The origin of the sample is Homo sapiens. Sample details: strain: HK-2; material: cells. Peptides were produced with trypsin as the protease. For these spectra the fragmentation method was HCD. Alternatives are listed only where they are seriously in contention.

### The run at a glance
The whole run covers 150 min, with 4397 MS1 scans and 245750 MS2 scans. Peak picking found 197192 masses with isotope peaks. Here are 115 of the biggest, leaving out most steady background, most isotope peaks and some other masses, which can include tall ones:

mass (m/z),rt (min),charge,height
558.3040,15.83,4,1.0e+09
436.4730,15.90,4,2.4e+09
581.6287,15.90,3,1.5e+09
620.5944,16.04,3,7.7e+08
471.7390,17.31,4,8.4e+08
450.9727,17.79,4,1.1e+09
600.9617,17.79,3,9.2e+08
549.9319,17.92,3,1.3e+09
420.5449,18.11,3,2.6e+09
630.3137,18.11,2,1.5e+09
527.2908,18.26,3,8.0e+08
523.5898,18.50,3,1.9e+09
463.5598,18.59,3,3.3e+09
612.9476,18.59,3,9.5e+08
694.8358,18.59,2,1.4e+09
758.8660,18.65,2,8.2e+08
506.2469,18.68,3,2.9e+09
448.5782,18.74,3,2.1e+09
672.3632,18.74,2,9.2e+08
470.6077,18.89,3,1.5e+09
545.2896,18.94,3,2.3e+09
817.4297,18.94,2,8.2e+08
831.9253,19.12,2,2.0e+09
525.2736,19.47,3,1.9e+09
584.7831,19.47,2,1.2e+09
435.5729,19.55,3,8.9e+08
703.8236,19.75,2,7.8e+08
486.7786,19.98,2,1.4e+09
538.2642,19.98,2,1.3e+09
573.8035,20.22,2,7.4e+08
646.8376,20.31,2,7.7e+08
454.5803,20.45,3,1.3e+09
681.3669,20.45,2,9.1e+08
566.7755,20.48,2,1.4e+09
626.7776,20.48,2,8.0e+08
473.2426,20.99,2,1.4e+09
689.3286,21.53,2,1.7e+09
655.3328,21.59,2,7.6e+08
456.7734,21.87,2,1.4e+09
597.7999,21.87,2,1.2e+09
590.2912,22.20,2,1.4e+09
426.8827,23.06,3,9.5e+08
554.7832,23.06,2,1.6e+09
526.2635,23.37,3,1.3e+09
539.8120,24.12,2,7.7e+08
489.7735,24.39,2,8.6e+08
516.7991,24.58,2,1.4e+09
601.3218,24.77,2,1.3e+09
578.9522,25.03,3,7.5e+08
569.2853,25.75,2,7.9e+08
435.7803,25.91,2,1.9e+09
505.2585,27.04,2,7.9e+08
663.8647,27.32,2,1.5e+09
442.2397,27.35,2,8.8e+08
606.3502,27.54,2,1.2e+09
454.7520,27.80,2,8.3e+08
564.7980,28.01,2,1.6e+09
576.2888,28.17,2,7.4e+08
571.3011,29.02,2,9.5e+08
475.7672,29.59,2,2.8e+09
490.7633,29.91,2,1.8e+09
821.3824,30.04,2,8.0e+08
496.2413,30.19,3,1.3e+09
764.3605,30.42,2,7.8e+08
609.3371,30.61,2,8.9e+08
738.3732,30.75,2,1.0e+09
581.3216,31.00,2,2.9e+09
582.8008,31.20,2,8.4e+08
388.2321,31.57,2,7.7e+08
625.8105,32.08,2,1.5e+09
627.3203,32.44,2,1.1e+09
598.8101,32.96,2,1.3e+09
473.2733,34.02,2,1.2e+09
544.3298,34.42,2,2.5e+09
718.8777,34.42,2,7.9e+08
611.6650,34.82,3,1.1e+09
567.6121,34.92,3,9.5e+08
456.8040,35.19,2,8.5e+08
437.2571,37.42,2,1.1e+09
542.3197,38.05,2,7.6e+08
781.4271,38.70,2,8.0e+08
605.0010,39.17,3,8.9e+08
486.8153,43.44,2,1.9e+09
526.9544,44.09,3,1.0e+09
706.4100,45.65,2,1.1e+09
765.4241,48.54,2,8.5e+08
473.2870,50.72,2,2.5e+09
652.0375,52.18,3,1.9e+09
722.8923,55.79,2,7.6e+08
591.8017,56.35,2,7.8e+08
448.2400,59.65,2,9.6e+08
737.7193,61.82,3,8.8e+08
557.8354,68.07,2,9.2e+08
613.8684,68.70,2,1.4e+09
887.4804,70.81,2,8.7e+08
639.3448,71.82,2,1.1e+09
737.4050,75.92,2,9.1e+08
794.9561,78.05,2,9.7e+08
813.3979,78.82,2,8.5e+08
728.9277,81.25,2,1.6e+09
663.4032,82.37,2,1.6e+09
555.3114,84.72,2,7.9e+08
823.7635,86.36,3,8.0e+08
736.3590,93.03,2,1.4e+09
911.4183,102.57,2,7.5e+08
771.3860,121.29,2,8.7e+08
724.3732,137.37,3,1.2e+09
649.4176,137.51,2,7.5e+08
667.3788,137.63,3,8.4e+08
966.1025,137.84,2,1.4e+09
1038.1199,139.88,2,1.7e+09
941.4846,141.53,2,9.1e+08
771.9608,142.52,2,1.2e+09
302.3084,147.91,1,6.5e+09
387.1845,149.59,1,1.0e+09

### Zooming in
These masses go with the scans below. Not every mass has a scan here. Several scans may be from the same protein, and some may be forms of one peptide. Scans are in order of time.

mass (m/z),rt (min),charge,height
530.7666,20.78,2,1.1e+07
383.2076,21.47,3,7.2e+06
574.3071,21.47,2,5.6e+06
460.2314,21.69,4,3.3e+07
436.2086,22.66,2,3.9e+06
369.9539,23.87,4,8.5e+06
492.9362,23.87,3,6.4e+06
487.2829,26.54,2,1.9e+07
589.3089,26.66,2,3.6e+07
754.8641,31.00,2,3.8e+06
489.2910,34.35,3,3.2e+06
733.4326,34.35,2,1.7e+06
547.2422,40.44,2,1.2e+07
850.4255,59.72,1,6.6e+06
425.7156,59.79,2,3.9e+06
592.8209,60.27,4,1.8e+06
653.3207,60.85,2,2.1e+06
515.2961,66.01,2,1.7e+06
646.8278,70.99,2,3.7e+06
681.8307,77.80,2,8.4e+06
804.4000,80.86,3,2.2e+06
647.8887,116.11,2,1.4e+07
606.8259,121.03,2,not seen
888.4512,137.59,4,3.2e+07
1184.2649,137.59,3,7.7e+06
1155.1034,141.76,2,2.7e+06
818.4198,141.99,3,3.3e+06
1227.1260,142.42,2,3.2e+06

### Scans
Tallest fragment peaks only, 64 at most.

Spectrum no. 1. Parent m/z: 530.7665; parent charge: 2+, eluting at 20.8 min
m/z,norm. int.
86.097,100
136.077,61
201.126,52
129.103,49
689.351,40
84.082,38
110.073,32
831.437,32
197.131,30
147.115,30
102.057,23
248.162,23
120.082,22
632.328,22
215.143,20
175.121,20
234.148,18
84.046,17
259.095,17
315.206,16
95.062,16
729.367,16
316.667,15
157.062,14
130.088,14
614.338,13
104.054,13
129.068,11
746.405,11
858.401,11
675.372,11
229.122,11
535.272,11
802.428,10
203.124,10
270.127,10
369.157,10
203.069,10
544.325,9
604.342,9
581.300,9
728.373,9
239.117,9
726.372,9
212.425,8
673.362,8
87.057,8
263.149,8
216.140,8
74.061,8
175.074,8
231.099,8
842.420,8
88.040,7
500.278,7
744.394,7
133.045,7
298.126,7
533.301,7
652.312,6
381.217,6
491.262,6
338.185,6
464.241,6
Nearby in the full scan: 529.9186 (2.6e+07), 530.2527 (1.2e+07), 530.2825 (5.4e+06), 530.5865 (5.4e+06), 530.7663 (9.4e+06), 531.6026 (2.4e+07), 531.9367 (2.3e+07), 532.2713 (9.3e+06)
Candidate: EEIGPSIC[Carbamidomethyl]R 0.99
From: Actin-related protein 3 (ACTR3, P61158)
Peak identities: imm(E-H2O) = 84.046; imm(L/I) = 86.097; a1+ = 102.057; imm(C(cam)) = 133.045; y1+ = 175.121; a2+ = 231.099; b2+ = 259.095; y5++ = 316.667; y4+ = 535.272; y5+ = 632.328; y6+ = 689.351; b7+ = 726.372; y7+ = 802.428

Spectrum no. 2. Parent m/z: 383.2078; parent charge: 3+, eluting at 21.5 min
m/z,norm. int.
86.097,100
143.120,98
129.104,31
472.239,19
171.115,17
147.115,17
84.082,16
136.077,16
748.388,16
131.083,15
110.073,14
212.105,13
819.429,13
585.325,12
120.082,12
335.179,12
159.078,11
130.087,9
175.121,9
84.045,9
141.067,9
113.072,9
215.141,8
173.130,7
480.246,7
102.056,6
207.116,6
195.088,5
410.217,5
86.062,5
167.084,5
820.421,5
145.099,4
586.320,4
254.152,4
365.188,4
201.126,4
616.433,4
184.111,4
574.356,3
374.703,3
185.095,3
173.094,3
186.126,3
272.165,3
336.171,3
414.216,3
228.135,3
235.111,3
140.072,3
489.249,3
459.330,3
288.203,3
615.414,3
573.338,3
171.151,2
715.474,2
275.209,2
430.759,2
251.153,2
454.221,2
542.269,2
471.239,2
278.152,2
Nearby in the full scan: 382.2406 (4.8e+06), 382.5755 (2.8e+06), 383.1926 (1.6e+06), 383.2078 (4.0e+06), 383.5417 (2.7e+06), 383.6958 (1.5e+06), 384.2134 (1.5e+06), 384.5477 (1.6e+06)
Candidate: GLGTAYIHGMK 0.99
From: Dolichol-phosphate mannosyltransferase subunit 1 (DPM1, O60762)
Peak identities: imm(K-NH3) = 84.082; imm(L/I) = 86.097; imm(H) = 110.073; y1-H2O+ = 129.104; y1-NH3+ = 130.087; internal-GT-CO = 131.083; imm(Y) = 136.077; internal-GT-H2O = 141.067; a2+ = 143.120; internal-TA-CO = 145.099; y1+ = 147.115; internal-GT = 159.078; b2+ = 171.115; internal-TA = 173.094; internal-HG = 195.088; internal-AY-CO = 207.116; b3+ = 228.135; internal-AY = 235.111; internal-IH = 251.153; internal-LGT-H2O = 254.152; internal-LGT = 272.165; y2+ = 278.152; y3+ = 335.179; y6++ = 374.703; y7++ = 410.217; internal-YIH = 414.216; internal-YIHG = 471.239; y4+ = 472.239; y9-H2O++ = 480.246; y9++ = 489.249; y5+ = 585.325; y6+ = 748.388; y7+ = 819.429

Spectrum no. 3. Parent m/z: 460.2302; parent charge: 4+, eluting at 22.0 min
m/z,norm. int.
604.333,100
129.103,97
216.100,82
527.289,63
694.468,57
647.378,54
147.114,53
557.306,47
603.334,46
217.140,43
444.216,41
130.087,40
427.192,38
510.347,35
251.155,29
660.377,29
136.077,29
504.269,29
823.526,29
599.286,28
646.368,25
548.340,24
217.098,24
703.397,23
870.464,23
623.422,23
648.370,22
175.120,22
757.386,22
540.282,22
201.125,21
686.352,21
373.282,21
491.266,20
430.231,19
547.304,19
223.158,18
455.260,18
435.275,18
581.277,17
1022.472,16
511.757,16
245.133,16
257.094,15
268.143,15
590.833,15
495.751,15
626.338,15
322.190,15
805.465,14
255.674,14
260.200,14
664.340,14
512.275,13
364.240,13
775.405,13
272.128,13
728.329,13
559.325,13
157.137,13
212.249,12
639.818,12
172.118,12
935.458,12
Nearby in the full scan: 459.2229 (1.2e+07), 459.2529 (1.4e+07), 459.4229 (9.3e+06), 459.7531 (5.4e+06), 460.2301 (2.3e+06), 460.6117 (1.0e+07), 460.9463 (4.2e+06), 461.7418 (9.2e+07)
Candidate: ERPTDEEGFLHPPGEK 0.90
From: Inositol 1,4,5-trisphosphate-gated calcium channel ITPR3 (ITPR3, Q14573)
Peak identities: y1-H2O+ = 129.103; y1-NH3+ = 130.087; y1+ = 147.114; b2-H2O+ = 268.143; y4+ = 430.231; y9++ = 491.266; y5+ = 527.289; b5-H2O+ = 581.277; b5+ = 599.286; y6+ = 664.340; b6+ = 728.329

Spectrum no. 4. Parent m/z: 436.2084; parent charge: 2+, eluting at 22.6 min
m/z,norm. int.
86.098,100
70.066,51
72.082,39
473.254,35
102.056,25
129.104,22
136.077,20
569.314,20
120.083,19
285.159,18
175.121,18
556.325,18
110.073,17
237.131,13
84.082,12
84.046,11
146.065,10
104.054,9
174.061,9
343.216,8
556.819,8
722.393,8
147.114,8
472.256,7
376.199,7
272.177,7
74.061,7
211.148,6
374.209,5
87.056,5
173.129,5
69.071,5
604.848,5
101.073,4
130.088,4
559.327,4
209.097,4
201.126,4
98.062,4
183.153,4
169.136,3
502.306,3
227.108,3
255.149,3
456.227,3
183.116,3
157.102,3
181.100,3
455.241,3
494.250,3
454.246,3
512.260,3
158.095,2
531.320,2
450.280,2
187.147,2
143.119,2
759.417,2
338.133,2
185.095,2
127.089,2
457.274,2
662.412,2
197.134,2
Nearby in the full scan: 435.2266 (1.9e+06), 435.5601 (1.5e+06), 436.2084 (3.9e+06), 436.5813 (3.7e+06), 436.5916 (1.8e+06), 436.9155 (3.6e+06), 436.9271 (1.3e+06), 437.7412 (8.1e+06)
Candidate: [Acetyl]-MEPEAPR 0.99
From: NADP-dependent malic enzyme (ME1, P48163)
Peak identities: imm(P) = 70.066; imm(E-H2O) = 84.046; imm(E) = 102.056; imm(M) = 104.054; a1+ = 146.065; y1-NH3+ = 158.095; b1+ = 174.061; y1+ = 175.121; y2-NH3+ = 255.149; y2+ = 272.177; y5++ = 285.159; y3+ = 343.216; y4-H2O+ = 454.246; y4+ = 472.256; y5+ = 569.314

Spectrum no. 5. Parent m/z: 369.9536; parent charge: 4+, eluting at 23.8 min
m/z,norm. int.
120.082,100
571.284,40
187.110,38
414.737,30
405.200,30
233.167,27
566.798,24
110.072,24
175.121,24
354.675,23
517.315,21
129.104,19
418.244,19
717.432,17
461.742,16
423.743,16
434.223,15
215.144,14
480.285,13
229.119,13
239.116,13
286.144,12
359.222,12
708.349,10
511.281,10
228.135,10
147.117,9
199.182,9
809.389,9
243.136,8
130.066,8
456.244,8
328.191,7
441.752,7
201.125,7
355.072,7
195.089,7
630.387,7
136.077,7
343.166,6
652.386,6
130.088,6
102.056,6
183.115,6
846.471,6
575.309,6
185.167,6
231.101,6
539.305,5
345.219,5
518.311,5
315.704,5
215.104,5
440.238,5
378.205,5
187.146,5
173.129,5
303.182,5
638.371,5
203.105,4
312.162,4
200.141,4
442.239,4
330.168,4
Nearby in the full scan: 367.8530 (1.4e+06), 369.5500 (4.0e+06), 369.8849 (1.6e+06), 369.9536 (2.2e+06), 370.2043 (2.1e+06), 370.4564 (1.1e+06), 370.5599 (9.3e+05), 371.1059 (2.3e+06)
Candidate: IDVQVITHHMQR 0.99
From: Actin-related protein 3 (ACTR3, P61158)
Peak identities: imm(H) = 110.072; y1+ = 175.121; a2+ = 201.125; b2+ = 229.119; y4++ = 286.144; y2+ = 303.182; b3+ = 328.191; internal-DVQ = 343.166; y5++ = 354.675; y6++ = 405.200; y3+ = 434.223; b4+ = 456.244; y7++ = 461.742; y8++ = 511.281; y9-NH3++ = 566.798; y4+ = 571.284; y9++ = 575.309; y5+ = 708.349; y6+ = 809.389

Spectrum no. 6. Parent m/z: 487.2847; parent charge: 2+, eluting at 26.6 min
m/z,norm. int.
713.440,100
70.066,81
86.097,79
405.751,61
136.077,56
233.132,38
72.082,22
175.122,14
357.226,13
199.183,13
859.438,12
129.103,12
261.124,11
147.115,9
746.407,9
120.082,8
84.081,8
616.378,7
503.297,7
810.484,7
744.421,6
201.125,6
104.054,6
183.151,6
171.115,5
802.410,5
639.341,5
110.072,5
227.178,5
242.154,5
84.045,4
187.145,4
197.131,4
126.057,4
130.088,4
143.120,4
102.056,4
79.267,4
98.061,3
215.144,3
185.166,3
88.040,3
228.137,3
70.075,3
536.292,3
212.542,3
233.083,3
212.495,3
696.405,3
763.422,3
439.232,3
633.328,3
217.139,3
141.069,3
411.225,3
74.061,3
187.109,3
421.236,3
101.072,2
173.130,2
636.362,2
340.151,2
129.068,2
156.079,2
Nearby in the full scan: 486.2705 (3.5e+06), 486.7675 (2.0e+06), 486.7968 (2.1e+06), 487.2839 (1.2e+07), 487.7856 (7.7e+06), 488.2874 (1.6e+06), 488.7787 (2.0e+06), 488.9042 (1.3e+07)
Candidate: YPPLNTIR 0.98
From: NADP-dependent malic enzyme (ME1, P48163)
Peak identities: imm(P) = 70.066; imm(T) = 74.061; imm(L/I) = 86.097; imm(Y) = 136.077; y1+ = 175.122; internal-LN = 228.137; a2+ = 233.132; b2+ = 261.124; y6++ = 357.226; y7++ = 405.751; y4+ = 503.297; y5+ = 616.378; y6-NH3+ = 696.405; y6+ = 713.440; y7+ = 810.484

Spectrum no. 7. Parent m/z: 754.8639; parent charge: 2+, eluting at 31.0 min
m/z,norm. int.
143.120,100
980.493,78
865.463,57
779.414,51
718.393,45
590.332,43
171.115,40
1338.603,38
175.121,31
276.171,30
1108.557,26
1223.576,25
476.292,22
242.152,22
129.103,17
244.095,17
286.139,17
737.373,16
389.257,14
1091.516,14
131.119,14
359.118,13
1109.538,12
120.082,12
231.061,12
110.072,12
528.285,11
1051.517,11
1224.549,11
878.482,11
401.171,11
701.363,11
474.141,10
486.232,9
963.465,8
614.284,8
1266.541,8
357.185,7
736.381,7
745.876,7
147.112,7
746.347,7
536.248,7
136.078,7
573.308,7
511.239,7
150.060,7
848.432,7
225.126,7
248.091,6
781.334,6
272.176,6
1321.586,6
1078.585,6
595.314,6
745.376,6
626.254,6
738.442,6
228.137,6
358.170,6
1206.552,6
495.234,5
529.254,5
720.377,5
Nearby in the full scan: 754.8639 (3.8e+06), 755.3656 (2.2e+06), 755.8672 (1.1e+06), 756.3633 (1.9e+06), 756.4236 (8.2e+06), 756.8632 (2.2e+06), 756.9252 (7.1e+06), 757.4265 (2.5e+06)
Candidate: GIDDQDFQNSLTR 0.99
From: Phosphatidylinositol 5-phosphate 4-kinase type-2 alpha (PIP4K2A, P48426)
Peak identities: imm(F) = 120.082; a2+ = 143.120; b2+ = 171.115; y1+ = 175.121; internal-DQ = 244.095; y2+ = 276.171; b3+ = 286.139; y3+ = 389.257; b4+ = 401.171; y4+ = 476.292; y5-NH3+ = 573.308; y5+ = 590.332; b6-H2O+ = 626.254; y6-NH3+ = 701.363; y6+ = 718.393; precursor-NH3++ = 746.347; y7-NH3+ = 848.432; y7+ = 865.463; y8-NH3+ = 963.465; y8+ = 980.493; y9-NH3+ = 1091.516; y9+ = 1108.557; y10-NH3+ = 1206.552; y10+ = 1223.576; y11-NH3+ = 1321.586; y11+ = 1338.603

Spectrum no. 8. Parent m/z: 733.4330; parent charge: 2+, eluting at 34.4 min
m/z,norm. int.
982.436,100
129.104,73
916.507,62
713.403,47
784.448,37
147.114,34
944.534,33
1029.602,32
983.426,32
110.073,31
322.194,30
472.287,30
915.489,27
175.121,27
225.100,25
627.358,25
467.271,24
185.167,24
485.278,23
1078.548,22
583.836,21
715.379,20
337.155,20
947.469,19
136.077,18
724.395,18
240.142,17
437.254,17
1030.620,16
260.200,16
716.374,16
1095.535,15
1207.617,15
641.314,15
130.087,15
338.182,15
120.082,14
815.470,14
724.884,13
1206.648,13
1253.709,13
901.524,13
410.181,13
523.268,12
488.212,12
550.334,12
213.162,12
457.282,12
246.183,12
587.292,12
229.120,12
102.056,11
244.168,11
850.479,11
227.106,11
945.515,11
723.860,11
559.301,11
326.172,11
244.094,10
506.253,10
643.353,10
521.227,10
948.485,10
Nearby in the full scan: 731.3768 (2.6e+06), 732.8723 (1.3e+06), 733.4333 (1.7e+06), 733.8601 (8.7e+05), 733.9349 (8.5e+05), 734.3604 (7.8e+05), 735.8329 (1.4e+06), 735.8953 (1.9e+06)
Candidate: LVSHLTAQLNELK 0.99
From: Inositol 1,4,5-trisphosphate-gated calcium channel ITPR3 (ITPR3, Q14573)
Peak identities: imm(E) = 102.056; imm(H) = 110.073; y1-H2O+ = 129.104; y1-NH3+ = 130.087; y1+ = 147.114; a2+ = 185.167; b2+ = 213.162; y2+ = 260.200; b4+ = 437.254; y4-H2O+ = 485.278; b5+ = 550.334; y10++ = 583.836; y11++ = 627.358; y7+ = 815.470; b8+ = 850.479; y8+ = 916.507; y9+ = 1029.602; b11+ = 1206.648; y11+ = 1253.709

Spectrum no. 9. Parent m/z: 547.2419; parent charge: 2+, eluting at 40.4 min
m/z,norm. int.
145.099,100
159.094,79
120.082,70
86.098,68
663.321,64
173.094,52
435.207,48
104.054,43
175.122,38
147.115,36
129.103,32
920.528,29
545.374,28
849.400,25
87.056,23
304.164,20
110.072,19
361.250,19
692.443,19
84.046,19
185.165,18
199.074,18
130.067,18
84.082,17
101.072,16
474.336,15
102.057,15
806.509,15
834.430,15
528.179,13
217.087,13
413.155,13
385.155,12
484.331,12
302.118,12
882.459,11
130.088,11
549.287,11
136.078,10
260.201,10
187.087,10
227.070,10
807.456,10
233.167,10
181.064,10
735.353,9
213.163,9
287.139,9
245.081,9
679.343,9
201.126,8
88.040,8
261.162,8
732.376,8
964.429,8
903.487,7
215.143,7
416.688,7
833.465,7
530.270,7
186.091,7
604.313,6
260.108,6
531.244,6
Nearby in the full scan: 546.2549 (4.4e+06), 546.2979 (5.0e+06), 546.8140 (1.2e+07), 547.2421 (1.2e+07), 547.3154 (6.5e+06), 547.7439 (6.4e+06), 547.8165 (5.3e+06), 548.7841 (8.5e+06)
Candidate: EDWDLMER 0.99
From: Actin-related protein 3 (ACTR3, P61158) (or a close relative)
Peak identities: imm(E-H2O) = 84.046; imm(L/I) = 86.098; imm(D) = 88.040; a1+ = 102.057; imm(M) = 104.054; imm(W) = 159.094; y1+ = 175.122; a2+ = 217.087; b2-H2O+ = 227.070; b2+ = 245.081; y2-NH3+ = 287.139; y2+ = 304.164; b3-H2O+ = 413.155; y6-NH3++ = 416.688; y3+ = 435.207; b4-H2O+ = 528.179; y4-H2O+ = 530.270; y5+ = 663.321; y6+ = 849.400; y7+ = 964.429

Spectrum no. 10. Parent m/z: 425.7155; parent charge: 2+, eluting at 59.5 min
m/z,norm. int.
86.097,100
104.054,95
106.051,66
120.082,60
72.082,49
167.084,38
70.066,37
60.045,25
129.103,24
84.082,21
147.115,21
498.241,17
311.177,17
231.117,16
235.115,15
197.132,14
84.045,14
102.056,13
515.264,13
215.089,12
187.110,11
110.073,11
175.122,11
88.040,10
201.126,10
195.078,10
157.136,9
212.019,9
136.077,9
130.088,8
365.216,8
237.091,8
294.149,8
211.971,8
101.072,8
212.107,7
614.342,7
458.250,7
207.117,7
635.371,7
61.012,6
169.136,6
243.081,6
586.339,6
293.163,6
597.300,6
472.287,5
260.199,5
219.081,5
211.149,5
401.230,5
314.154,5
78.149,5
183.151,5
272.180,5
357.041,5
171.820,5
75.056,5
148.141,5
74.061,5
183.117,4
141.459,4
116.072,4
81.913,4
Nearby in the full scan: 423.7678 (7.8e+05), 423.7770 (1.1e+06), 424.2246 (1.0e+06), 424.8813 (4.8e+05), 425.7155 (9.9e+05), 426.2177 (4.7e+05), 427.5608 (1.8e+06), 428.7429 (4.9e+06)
Candidate: NPVFGVMS 0.98
From: Actin-related protein 3 (ACTR3, P61158) (or a close relative)
Peak identities: imm(S) = 60.045; imm(P) = 70.066; imm(V) = 72.082; y1-H2O+ = 88.040; imm(M) = 104.054; y1+ = 106.051; imm(F) = 120.082; internal-PV-CO = 169.136; b2-NH3+ = 195.078; internal-PV = 197.132; b2+ = 212.107; y2-H2O+ = 219.081; y2+ = 237.091; b3-H2O+ = 293.163; b3-NH3+ = 294.149; b3+ = 311.177; b4+ = 458.250; b5-NH3+ = 498.241; b5+ = 515.264; a6+ = 586.339; b6-NH3+ = 597.300; b6+ = 614.342

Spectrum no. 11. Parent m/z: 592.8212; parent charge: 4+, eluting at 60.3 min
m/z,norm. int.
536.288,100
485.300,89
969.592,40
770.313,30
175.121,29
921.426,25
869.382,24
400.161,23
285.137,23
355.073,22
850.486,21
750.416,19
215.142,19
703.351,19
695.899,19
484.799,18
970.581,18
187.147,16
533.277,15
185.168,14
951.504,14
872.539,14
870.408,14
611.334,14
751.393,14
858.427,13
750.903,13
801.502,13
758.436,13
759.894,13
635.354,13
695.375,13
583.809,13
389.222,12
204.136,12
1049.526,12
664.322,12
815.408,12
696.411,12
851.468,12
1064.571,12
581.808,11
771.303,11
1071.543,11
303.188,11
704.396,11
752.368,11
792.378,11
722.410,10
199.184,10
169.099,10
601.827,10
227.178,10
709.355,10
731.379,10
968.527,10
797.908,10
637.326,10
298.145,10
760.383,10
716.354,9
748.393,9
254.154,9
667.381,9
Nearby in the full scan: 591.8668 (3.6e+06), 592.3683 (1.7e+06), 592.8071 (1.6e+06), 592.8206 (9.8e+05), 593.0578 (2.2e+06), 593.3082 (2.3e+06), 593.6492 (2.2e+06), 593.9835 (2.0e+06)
Candidate: LVSHLTAQLNELKEQMTEQR 0.90
From: Inositol 1,4,5-trisphosphate-gated calcium channel ITPR3 (ITPR3, Q14573)
Peak identities: y1+ = 175.121; a2+ = 185.168; y2+ = 303.188; y4+ = 533.277; y9++ = 581.808; y10-H2O++ = 637.326; y5+ = 664.322; y11++ = 703.351; y12-H2O++ = 750.903; y12-NH3++ = 751.393; y12++ = 759.894; y6+ = 792.378; y13-NH3++ = 815.408; b8+ = 850.486; y7+ = 921.426; y8+ = 1049.526

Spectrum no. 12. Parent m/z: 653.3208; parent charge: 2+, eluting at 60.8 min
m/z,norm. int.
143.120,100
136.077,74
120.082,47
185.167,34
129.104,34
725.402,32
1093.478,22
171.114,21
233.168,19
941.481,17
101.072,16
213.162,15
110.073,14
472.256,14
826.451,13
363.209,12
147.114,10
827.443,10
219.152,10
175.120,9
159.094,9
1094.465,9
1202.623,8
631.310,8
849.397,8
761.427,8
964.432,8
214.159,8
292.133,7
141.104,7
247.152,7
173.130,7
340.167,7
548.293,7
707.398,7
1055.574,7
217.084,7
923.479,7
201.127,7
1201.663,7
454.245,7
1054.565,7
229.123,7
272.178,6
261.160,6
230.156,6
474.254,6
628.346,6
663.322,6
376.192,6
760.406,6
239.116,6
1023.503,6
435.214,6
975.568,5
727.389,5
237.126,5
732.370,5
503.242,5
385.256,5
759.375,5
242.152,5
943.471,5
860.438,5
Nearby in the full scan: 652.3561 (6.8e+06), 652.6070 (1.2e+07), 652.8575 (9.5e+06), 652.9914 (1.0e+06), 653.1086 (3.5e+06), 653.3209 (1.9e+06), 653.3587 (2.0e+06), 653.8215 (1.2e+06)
Compared with scan 9, this peptide measures about 212.16 Da heavier. Shared peaks include that scan's y1+, y5+, y6+ and y7+.
Candidate: IVEDWDLMER 0.90
From: Actin-related protein 3 (ACTR3, P61158)
Peak identities: imm(W) = 159.094; y1+ = 175.120; a2+ = 185.167; b2+ = 213.162; y4+ = 548.293; y5+ = 663.322; y6+ = 849.397; y7+ = 964.432; y8+ = 1093.478

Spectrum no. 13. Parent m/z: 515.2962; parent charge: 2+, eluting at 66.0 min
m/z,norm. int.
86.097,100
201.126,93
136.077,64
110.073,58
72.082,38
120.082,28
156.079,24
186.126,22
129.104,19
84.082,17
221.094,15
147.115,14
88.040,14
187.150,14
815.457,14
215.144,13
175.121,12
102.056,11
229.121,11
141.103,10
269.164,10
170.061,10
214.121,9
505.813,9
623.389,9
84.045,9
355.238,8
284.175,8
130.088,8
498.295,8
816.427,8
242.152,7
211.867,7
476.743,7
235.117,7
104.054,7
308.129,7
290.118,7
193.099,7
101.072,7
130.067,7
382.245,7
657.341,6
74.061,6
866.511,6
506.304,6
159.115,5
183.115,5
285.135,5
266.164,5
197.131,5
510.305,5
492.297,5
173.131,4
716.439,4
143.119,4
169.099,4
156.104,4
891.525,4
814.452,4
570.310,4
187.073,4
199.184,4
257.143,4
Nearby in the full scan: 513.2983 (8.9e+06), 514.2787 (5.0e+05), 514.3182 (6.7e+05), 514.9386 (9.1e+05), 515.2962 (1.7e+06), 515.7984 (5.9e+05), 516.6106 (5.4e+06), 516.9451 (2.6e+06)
Candidate: YGSVIQLLH 0.98
From: Inositol 1,4,5-trisphosphate-gated calcium channel ITPR3 (ITPR3, Q14573)
Peak identities: imm(V) = 72.082; imm(Q-NH3) = 84.045; imm(L/I) = 86.097; imm(Q) = 101.072; imm(H) = 110.073; imm(Y) = 136.077; y1+ = 156.079; a2+ = 193.099; b2+ = 221.094; internal-IQ = 242.152; y2+ = 269.164; b3-H2O+ = 290.118; b3+ = 308.129; internal-IQL = 355.238; y3+ = 382.245; y4-H2O+ = 492.297; y4+ = 510.305; y5+ = 623.389; y8+ = 866.511

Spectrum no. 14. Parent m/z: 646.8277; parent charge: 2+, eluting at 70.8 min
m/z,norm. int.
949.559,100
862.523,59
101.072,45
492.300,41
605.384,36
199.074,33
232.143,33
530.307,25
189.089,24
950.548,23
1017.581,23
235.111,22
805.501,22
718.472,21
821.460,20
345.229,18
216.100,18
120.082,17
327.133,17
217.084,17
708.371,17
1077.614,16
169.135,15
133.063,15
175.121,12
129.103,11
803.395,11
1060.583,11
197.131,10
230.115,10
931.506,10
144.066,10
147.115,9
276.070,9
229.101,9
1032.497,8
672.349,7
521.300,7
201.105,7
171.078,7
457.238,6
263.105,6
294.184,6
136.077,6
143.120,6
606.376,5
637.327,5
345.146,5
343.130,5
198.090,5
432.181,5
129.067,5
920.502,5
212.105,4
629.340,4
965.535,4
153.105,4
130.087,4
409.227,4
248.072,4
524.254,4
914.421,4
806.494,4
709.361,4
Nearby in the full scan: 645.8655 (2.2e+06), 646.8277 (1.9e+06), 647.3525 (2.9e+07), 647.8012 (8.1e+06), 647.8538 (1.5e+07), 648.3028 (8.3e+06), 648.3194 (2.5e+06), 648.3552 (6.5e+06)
Candidate: DC[Carbamidomethyl]PVIAIDSFR 0.90
From: Endoplasmic reticulum resident protein 44 (ERP44, Q9BS26)
Peak identities: imm(F) = 120.082; y1+ = 175.121; a2+ = 248.072; b2+ = 276.070; y3+ = 409.227; y4+ = 524.254; y5+ = 637.327; y6+ = 708.371; y7+ = 821.460; y8+ = 920.502; y9+ = 1017.581

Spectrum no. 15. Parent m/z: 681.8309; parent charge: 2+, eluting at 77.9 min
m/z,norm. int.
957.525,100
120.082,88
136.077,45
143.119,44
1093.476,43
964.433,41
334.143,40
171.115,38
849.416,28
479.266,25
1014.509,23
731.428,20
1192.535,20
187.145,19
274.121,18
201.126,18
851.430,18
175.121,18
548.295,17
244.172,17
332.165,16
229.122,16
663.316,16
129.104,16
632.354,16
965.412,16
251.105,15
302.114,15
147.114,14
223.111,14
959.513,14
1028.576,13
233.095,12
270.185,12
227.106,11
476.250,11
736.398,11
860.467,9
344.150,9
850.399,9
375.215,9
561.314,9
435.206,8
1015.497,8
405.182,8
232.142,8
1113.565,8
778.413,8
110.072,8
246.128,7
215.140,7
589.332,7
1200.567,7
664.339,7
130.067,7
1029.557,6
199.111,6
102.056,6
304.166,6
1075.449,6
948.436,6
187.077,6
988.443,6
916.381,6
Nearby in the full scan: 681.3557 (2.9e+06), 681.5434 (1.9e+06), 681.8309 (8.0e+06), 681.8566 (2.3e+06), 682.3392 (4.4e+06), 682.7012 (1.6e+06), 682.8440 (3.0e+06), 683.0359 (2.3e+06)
Relative to scan 12, the neutral mass is about 57.02 Da heavier. Shared peaks include that scan's y1+, y4+, y5+, y6+, y7+ and y8+. Moved by the same mass: scan 12's b2+ to 270.185 (b3+ here).
Candidate: GIVEDWDLMER 0.99
From: Actin-related protein 3 (ACTR3, P61158)
Peak identities: imm(E) = 102.056; a2+ = 143.119; b2+ = 171.115; y1+ = 175.121; b3+ = 270.185; y2+ = 304.166; y5++ = 332.165; internal-VED = 344.150; y3+ = 435.206; y4+ = 548.295; y5+ = 663.316; y6+ = 849.416; y7+ = 964.433; y8-H2O+ = 1075.449; y8+ = 1093.476; y9+ = 1192.535

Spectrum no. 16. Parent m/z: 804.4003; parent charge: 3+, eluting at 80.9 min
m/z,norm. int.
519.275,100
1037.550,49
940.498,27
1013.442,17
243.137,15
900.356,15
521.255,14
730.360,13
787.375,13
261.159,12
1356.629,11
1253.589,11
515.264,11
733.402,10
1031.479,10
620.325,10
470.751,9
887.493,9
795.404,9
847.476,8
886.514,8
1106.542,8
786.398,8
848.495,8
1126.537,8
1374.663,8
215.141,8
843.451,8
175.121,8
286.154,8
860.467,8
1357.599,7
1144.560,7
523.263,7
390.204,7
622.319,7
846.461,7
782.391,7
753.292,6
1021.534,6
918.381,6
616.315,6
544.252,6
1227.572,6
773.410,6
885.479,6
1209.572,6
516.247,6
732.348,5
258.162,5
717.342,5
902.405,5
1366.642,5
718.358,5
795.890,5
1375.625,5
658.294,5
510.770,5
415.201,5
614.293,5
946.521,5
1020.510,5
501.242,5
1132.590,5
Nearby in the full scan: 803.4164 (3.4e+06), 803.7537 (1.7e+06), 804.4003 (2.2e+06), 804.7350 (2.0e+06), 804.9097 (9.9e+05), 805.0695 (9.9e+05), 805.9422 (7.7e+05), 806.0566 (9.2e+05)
Candidate: EPEDHYFLLTEPPLNTPENR 0.90
From: Actin-related protein 3 (ACTR3, P61158)
Peak identities: y1+ = 175.121; internal-LT = 215.141; y8++ = 470.751; y9-NH3++ = 510.770; y4+ = 515.264; y9++ = 519.275; b10-H2O++ = 614.293; y5+ = 616.315; y6+ = 730.360; b6-H2O+ = 753.292; y7+ = 843.451; b7-H2O+ = 900.356; b7+ = 918.381; y8+ = 940.498; b8-H2O+ = 1013.442; y9-NH3+ = 1020.510; y9+ = 1037.550; b9-H2O+ = 1126.537; b9+ = 1144.560; b10-H2O+ = 1227.572; b11-H2O+ = 1356.629

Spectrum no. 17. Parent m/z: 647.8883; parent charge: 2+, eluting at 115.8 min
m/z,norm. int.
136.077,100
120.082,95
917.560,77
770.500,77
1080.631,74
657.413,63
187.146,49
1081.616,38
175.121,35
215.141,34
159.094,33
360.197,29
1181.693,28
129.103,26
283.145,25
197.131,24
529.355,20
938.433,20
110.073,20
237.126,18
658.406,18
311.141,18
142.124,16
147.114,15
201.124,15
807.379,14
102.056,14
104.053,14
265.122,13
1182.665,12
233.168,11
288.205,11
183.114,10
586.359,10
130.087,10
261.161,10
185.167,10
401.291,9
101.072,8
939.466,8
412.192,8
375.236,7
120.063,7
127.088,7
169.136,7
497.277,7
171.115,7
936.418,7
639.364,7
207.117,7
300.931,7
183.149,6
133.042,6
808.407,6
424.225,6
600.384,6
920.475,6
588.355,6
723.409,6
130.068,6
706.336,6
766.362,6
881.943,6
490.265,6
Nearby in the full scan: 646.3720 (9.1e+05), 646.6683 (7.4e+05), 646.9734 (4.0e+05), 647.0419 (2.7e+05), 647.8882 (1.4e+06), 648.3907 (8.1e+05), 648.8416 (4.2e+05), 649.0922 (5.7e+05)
Candidate: ITYFIQQLLR 0.99
From: Actin-related protein 3 (ACTR3, P61158) (or a close relative)
Peak identities: imm(Q) = 101.072; imm(F) = 120.082; imm(Y) = 136.077; y1+ = 175.121; a2+ = 187.146; b2-H2O+ = 197.131; b2+ = 215.141; internal-FI-CO = 233.168; internal-TY-CO = 237.126; internal-FI = 261.161; internal-TY = 265.122; internal-YF-CO = 283.145; y2+ = 288.205; internal-YF = 311.141; b3-H2O+ = 360.197; y3+ = 401.291; internal-TYF = 412.192; internal-YFI = 424.225; y4+ = 529.355; precursor-NH3++ = 639.364; y5+ = 657.413; y6+ = 770.500; y7+ = 917.560; y8+ = 1080.631; y9+ = 1181.693

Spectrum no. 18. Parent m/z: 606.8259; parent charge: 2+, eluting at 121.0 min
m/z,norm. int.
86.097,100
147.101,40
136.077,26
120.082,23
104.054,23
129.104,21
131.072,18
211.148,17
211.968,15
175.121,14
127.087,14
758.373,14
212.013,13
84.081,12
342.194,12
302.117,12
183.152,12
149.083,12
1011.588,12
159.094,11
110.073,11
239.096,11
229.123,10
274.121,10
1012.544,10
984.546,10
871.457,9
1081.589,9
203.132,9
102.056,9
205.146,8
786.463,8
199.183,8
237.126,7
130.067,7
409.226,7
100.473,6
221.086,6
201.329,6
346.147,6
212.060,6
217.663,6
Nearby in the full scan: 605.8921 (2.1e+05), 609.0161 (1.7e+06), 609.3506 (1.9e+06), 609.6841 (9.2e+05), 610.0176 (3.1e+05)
Candidate: MPLIYWFSR 0.90
From: Inositol 1,4,5-trisphosphate-gated calcium channel ITPR3 (ITPR3, Q14573)
Peak identities: imm(L/I) = 86.097; imm(M) = 104.054; imm(F) = 120.082; imm(Y) = 136.077; imm(W) = 159.094; y1+ = 175.121; internal-PL-CO = 183.152; internal-PL = 211.148; b3+ = 342.194; y3+ = 409.226; y5+ = 758.373; y6+ = 871.457; y7+ = 984.546; y8+ = 1081.589

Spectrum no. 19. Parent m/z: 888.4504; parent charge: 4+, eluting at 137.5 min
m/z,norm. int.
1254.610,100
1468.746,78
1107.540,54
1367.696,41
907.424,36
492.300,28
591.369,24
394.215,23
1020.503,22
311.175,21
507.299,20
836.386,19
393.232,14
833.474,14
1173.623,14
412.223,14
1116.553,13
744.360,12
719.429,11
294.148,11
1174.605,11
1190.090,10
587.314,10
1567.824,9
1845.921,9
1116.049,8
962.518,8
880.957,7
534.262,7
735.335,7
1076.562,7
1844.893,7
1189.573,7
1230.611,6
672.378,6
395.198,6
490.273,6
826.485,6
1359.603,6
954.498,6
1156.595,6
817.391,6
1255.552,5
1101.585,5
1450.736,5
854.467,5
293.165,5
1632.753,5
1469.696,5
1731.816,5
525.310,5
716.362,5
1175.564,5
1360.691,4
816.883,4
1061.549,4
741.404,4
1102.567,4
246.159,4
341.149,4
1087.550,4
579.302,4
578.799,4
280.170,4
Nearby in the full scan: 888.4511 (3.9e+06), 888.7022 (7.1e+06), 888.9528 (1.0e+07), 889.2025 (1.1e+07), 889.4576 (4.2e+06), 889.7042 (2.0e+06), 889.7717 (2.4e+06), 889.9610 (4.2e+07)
Candidate: FSQMLHPIFEEASDVIKEEFPNENQVVFAR 0.99
From: Endoplasmic reticulum resident protein 44 (ERP44, Q9BS26)
Peak identities: y2+ = 246.159; internal-PNE = 341.149; y3+ = 393.232; y4+ = 492.300; internal-KEEF = 534.262; y10-NH3++ = 578.799; y10-NH3++ iso1 = 579.302; y10++ = 587.314; y5+ = 591.369; y12-H2O++ = 716.362; y6+ = 719.429; b6+ = 744.360; b14++ = 816.883; b14++ iso1 = 817.391; y7+ = 833.474; b8+ = 954.498; y8+ = 962.518; b26+++ = 1020.503; y9+ = 1076.562; y19-H2O++ = 1087.550; b19-NH3++ = 1107.540; b19++ = 1116.049; b19++ iso1 = 1116.553; y10-NH3+ = 1156.595; y10+ = 1173.623; b20++ = 1189.573; b10+ = 1230.611; b14+ = 1632.753; b15+ = 1731.816; b16+ = 1844.893

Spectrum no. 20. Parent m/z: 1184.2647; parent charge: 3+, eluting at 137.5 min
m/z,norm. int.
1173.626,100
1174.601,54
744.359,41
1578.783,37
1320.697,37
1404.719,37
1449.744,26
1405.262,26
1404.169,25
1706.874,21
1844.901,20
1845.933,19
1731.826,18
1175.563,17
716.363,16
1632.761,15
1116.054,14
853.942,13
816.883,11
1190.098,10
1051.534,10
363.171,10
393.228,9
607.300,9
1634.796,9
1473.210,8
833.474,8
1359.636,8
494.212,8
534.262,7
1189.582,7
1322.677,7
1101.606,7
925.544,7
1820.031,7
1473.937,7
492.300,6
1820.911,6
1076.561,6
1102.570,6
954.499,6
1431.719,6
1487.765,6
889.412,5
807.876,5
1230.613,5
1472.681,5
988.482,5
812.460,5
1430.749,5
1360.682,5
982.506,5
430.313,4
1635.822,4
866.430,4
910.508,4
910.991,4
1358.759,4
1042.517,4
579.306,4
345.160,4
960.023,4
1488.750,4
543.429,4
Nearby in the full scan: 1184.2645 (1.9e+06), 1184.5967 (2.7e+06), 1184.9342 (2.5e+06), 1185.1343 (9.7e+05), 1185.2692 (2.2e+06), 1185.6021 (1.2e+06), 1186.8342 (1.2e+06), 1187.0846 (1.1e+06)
The same neutral mass as scan 19, in a different charge state and at about the same time. The peaks in common include scan 19's b16+, b19++, b20++, y3+, y4+, y7+, y9+ and y10+.
Candidate: FSQMLHPIFEEASDVIKEEFPNENQVVFAR 0.99
From: Endoplasmic reticulum resident protein 44 (ERP44, Q9BS26)
Peak identities: b3-H2O+ = 345.160; b3+ = 363.171; y3+ = 393.228; y4+ = 492.300; b4+ = 494.212; internal-KEEF = 534.262; a5+ = 579.306; b5+ = 607.300; y12-H2O++ = 716.363; b6+ = 744.359; b14-H2O++ = 807.876; b14++ = 816.883; y7+ = 833.474; y14++ = 853.942; b8+ = 954.499; y16++ = 960.023; b18-H2O++ = 1042.517; b18++ = 1051.534; y9+ = 1076.561; b19++ = 1116.054; y10+ = 1173.626; b20++ = 1189.582; b10+ = 1230.613; y11+ = 1320.697; y12-H2O+ = 1431.719; y12+ = 1449.744; y13+ = 1578.783; b14+ = 1632.761; y14+ = 1706.874; b15+ = 1731.826; b16+ = 1844.901

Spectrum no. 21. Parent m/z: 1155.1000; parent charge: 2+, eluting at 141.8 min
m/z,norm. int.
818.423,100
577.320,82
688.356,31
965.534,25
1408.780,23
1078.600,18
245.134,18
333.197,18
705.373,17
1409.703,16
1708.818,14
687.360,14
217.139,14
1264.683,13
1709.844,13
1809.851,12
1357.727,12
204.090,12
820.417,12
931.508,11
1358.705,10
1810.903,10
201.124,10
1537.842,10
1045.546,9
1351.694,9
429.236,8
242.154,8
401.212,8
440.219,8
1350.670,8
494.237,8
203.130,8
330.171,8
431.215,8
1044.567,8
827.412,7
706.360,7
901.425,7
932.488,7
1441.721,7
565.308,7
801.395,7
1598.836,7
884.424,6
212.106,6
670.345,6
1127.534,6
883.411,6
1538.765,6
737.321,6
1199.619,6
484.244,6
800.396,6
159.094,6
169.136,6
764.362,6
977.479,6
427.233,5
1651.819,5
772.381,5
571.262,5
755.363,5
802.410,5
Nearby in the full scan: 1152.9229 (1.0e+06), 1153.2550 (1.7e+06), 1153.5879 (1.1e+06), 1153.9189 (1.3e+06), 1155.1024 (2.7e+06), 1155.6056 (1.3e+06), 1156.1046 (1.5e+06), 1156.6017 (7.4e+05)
Candidate: VTLDATGNEGSWLFIQPFWK 0.99
From: Inositol 1,4,5-trisphosphate-gated calcium channel ITPR3 (ITPR3, Q14573)
Peak identities: imm(W) = 159.094; b2+ = 201.124; y2+ = 333.197; b4+ = 429.236; y4+ = 577.320; y5-NH3+ = 688.356; y5+ = 705.373; b8-NH3+ = 755.363; b8+ = 772.381; b9-H2O+ = 883.411; b9+ = 901.425; y7+ = 965.534; y8+ = 1078.600; y9+ = 1264.683; y10+ = 1351.694; y13+ = 1651.819; y14+ = 1708.818

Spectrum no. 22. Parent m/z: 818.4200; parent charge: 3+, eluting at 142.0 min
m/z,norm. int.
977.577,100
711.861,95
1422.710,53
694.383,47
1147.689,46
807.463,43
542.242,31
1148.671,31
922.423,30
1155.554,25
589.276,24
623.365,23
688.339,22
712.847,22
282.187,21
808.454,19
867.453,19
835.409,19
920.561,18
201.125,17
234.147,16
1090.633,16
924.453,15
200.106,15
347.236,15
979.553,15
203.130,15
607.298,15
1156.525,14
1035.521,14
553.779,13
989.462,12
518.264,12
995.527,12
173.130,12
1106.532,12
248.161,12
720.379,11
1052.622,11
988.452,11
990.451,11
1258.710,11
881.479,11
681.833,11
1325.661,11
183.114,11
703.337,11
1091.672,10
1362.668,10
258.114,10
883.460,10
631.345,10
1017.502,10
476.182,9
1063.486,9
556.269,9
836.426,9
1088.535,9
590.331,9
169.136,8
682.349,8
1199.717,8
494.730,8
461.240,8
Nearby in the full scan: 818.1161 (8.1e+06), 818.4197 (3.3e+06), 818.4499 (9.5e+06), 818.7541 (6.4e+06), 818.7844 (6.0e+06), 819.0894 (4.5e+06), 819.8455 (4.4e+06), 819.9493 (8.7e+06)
Candidate: SMEQIVFPVPGIC[Carbamidomethyl]QFLTEETK 0.99
From: Inositol 1,4,5-trisphosphate-gated calcium channel ITPR3 (ITPR3, Q14573)
Peak identities: y2+ = 248.161; b4+ = 476.182; b5+ = 589.276; y5+ = 607.298; b6+ = 688.339; y6-NH3+ = 703.337; y12++ = 711.861; y6+ = 720.379; b7+ = 835.409; y7+ = 867.453; y15++ = 883.460; y16-NH3++ = 924.453; y8+ = 995.527; y9+ = 1155.554; y11+ = 1325.661; y12+ = 1422.710

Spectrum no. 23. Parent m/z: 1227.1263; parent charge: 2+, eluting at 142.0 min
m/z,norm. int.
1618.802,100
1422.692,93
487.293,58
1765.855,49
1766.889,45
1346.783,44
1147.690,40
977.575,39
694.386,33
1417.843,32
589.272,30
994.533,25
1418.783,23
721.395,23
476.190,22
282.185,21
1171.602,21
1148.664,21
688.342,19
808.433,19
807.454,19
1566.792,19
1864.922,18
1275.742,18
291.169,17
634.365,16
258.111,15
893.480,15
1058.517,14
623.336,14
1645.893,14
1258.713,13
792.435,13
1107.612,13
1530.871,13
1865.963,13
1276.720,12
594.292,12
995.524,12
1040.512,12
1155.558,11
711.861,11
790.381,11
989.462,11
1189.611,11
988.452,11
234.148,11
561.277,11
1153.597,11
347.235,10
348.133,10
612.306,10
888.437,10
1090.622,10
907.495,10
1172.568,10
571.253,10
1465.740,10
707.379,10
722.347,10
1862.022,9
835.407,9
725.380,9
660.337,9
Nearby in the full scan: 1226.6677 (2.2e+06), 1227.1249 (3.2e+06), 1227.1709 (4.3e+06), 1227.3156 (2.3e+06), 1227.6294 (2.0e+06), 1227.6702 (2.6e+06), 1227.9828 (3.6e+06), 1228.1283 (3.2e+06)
The same neutral mass as scan 22, in a different charge state and at about the same time. Shared peaks include scan 22's b4+, b5+, b6+, b7+, y8+, y9+, y12+ and y12++.
Candidate: SMEQIVFPVPGIC[Carbamidomethyl]QFLTEETK 0.90
From: Inositol 1,4,5-trisphosphate-gated calcium channel ITPR3 (ITPR3, Q14573)
Peak identities: b4+ = 476.190; a5+ = 561.277; b5-H2O+ = 571.253; b5+ = 589.272; b6+ = 688.342; y12++ = 711.861; b7+ = 835.407; y8+ = 995.524; y9+ = 1155.558; y12+ = 1422.692; y14+ = 1618.802; y15+ = 1765.855; y16+ = 1864.922

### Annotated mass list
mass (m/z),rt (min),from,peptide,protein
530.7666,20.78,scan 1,EEIGPSIC[Carbamidomethyl]R,ACTR3
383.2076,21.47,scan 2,GLGTAYIHGMK,DPM1
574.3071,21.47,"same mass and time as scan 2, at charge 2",GLGTAYIHGMK,DPM1
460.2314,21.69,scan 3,ERPTDEEGFLHPPGEK,ITPR3
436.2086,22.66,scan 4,[Acetyl]-MEPEAPR,ME1
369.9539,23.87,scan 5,IDVQVITHHMQR,ACTR3
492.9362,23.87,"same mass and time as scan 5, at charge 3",IDVQVITHHMQR,ACTR3
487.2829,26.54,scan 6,YPPLNTIR,ME1
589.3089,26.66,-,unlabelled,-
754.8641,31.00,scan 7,GIDDQDFQNSLTR,PIP4K2A
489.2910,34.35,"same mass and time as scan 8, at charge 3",LVSHLTAQLNELK,ITPR3
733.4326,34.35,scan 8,LVSHLTAQLNELK,ITPR3
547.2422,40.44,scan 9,EDWDLMER,ACTR3 (or a close relative)
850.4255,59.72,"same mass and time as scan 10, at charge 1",NPVFGVMS,ACTR3 (or a close relative)
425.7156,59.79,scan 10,NPVFGVMS,ACTR3 (or a close relative)
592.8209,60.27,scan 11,LVSHLTAQLNELKEQMTEQR,ITPR3
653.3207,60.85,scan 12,IVEDWDLMER,ACTR3
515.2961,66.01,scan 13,YGSVIQLLH,ITPR3
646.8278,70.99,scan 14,DC[Carbamidomethyl]PVIAIDSFR,ERP44
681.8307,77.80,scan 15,GIVEDWDLMER,ACTR3
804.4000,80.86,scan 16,EPEDHYFLLTEPPLNTPENR,ACTR3
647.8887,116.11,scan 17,ITYFIQQLLR,ACTR3 (or a close relative)
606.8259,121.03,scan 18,MPLIYWFSR,ITPR3
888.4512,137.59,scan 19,FSQMLHPIFEEASDVIKEEFPNENQVVFAR,ERP44
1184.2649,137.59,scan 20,FSQMLHPIFEEASDVIKEEFPNENQVVFAR,ERP44
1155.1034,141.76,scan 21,VTLDATGNEGSWLFIQPFWK,ITPR3
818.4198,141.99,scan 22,SMEQIVFPVPGIC[Carbamidomethyl]QFLTEETK,ITPR3
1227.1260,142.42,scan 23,SMEQIVFPVPGIC[Carbamidomethyl]QFLTEETK,ITPR3

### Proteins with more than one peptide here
- Scans 1, 5, 9, 10, 12, 15, 16 and 17: 8 peptides of Actin-related protein 3 (ACTR3, P61158). These scans cover residues 81-91, 104-123, 200-209, 363-374, 401-409 and 411-418 of its 418 residues. 3 of the peptides could also come from a close relative.
- Scans 3, 8, 11, 13, 18, 21, 22 and 23: 7 peptides of Inositol 1,4,5-trisphosphate-gated calcium channel ITPR3 (ITPR3, Q14573). These scans cover residues 118-126, 150-169, 1149-1164, 2132-2152, 2191-2199 and 2635-2654 of its 2671 residues.
- Scans 4 and 6: 2 peptides of NADP-dependent malic enzyme (ME1, P48163). These scans cover residues 1-7 and 500-507 of its 572 residues.
- Scans 14, 19 and 20: 2 peptides of Endoplasmic reticulum resident protein 44 (ERP44, Q9BS26). These scans cover residues 60-89 and 317-327 of its 406 residues.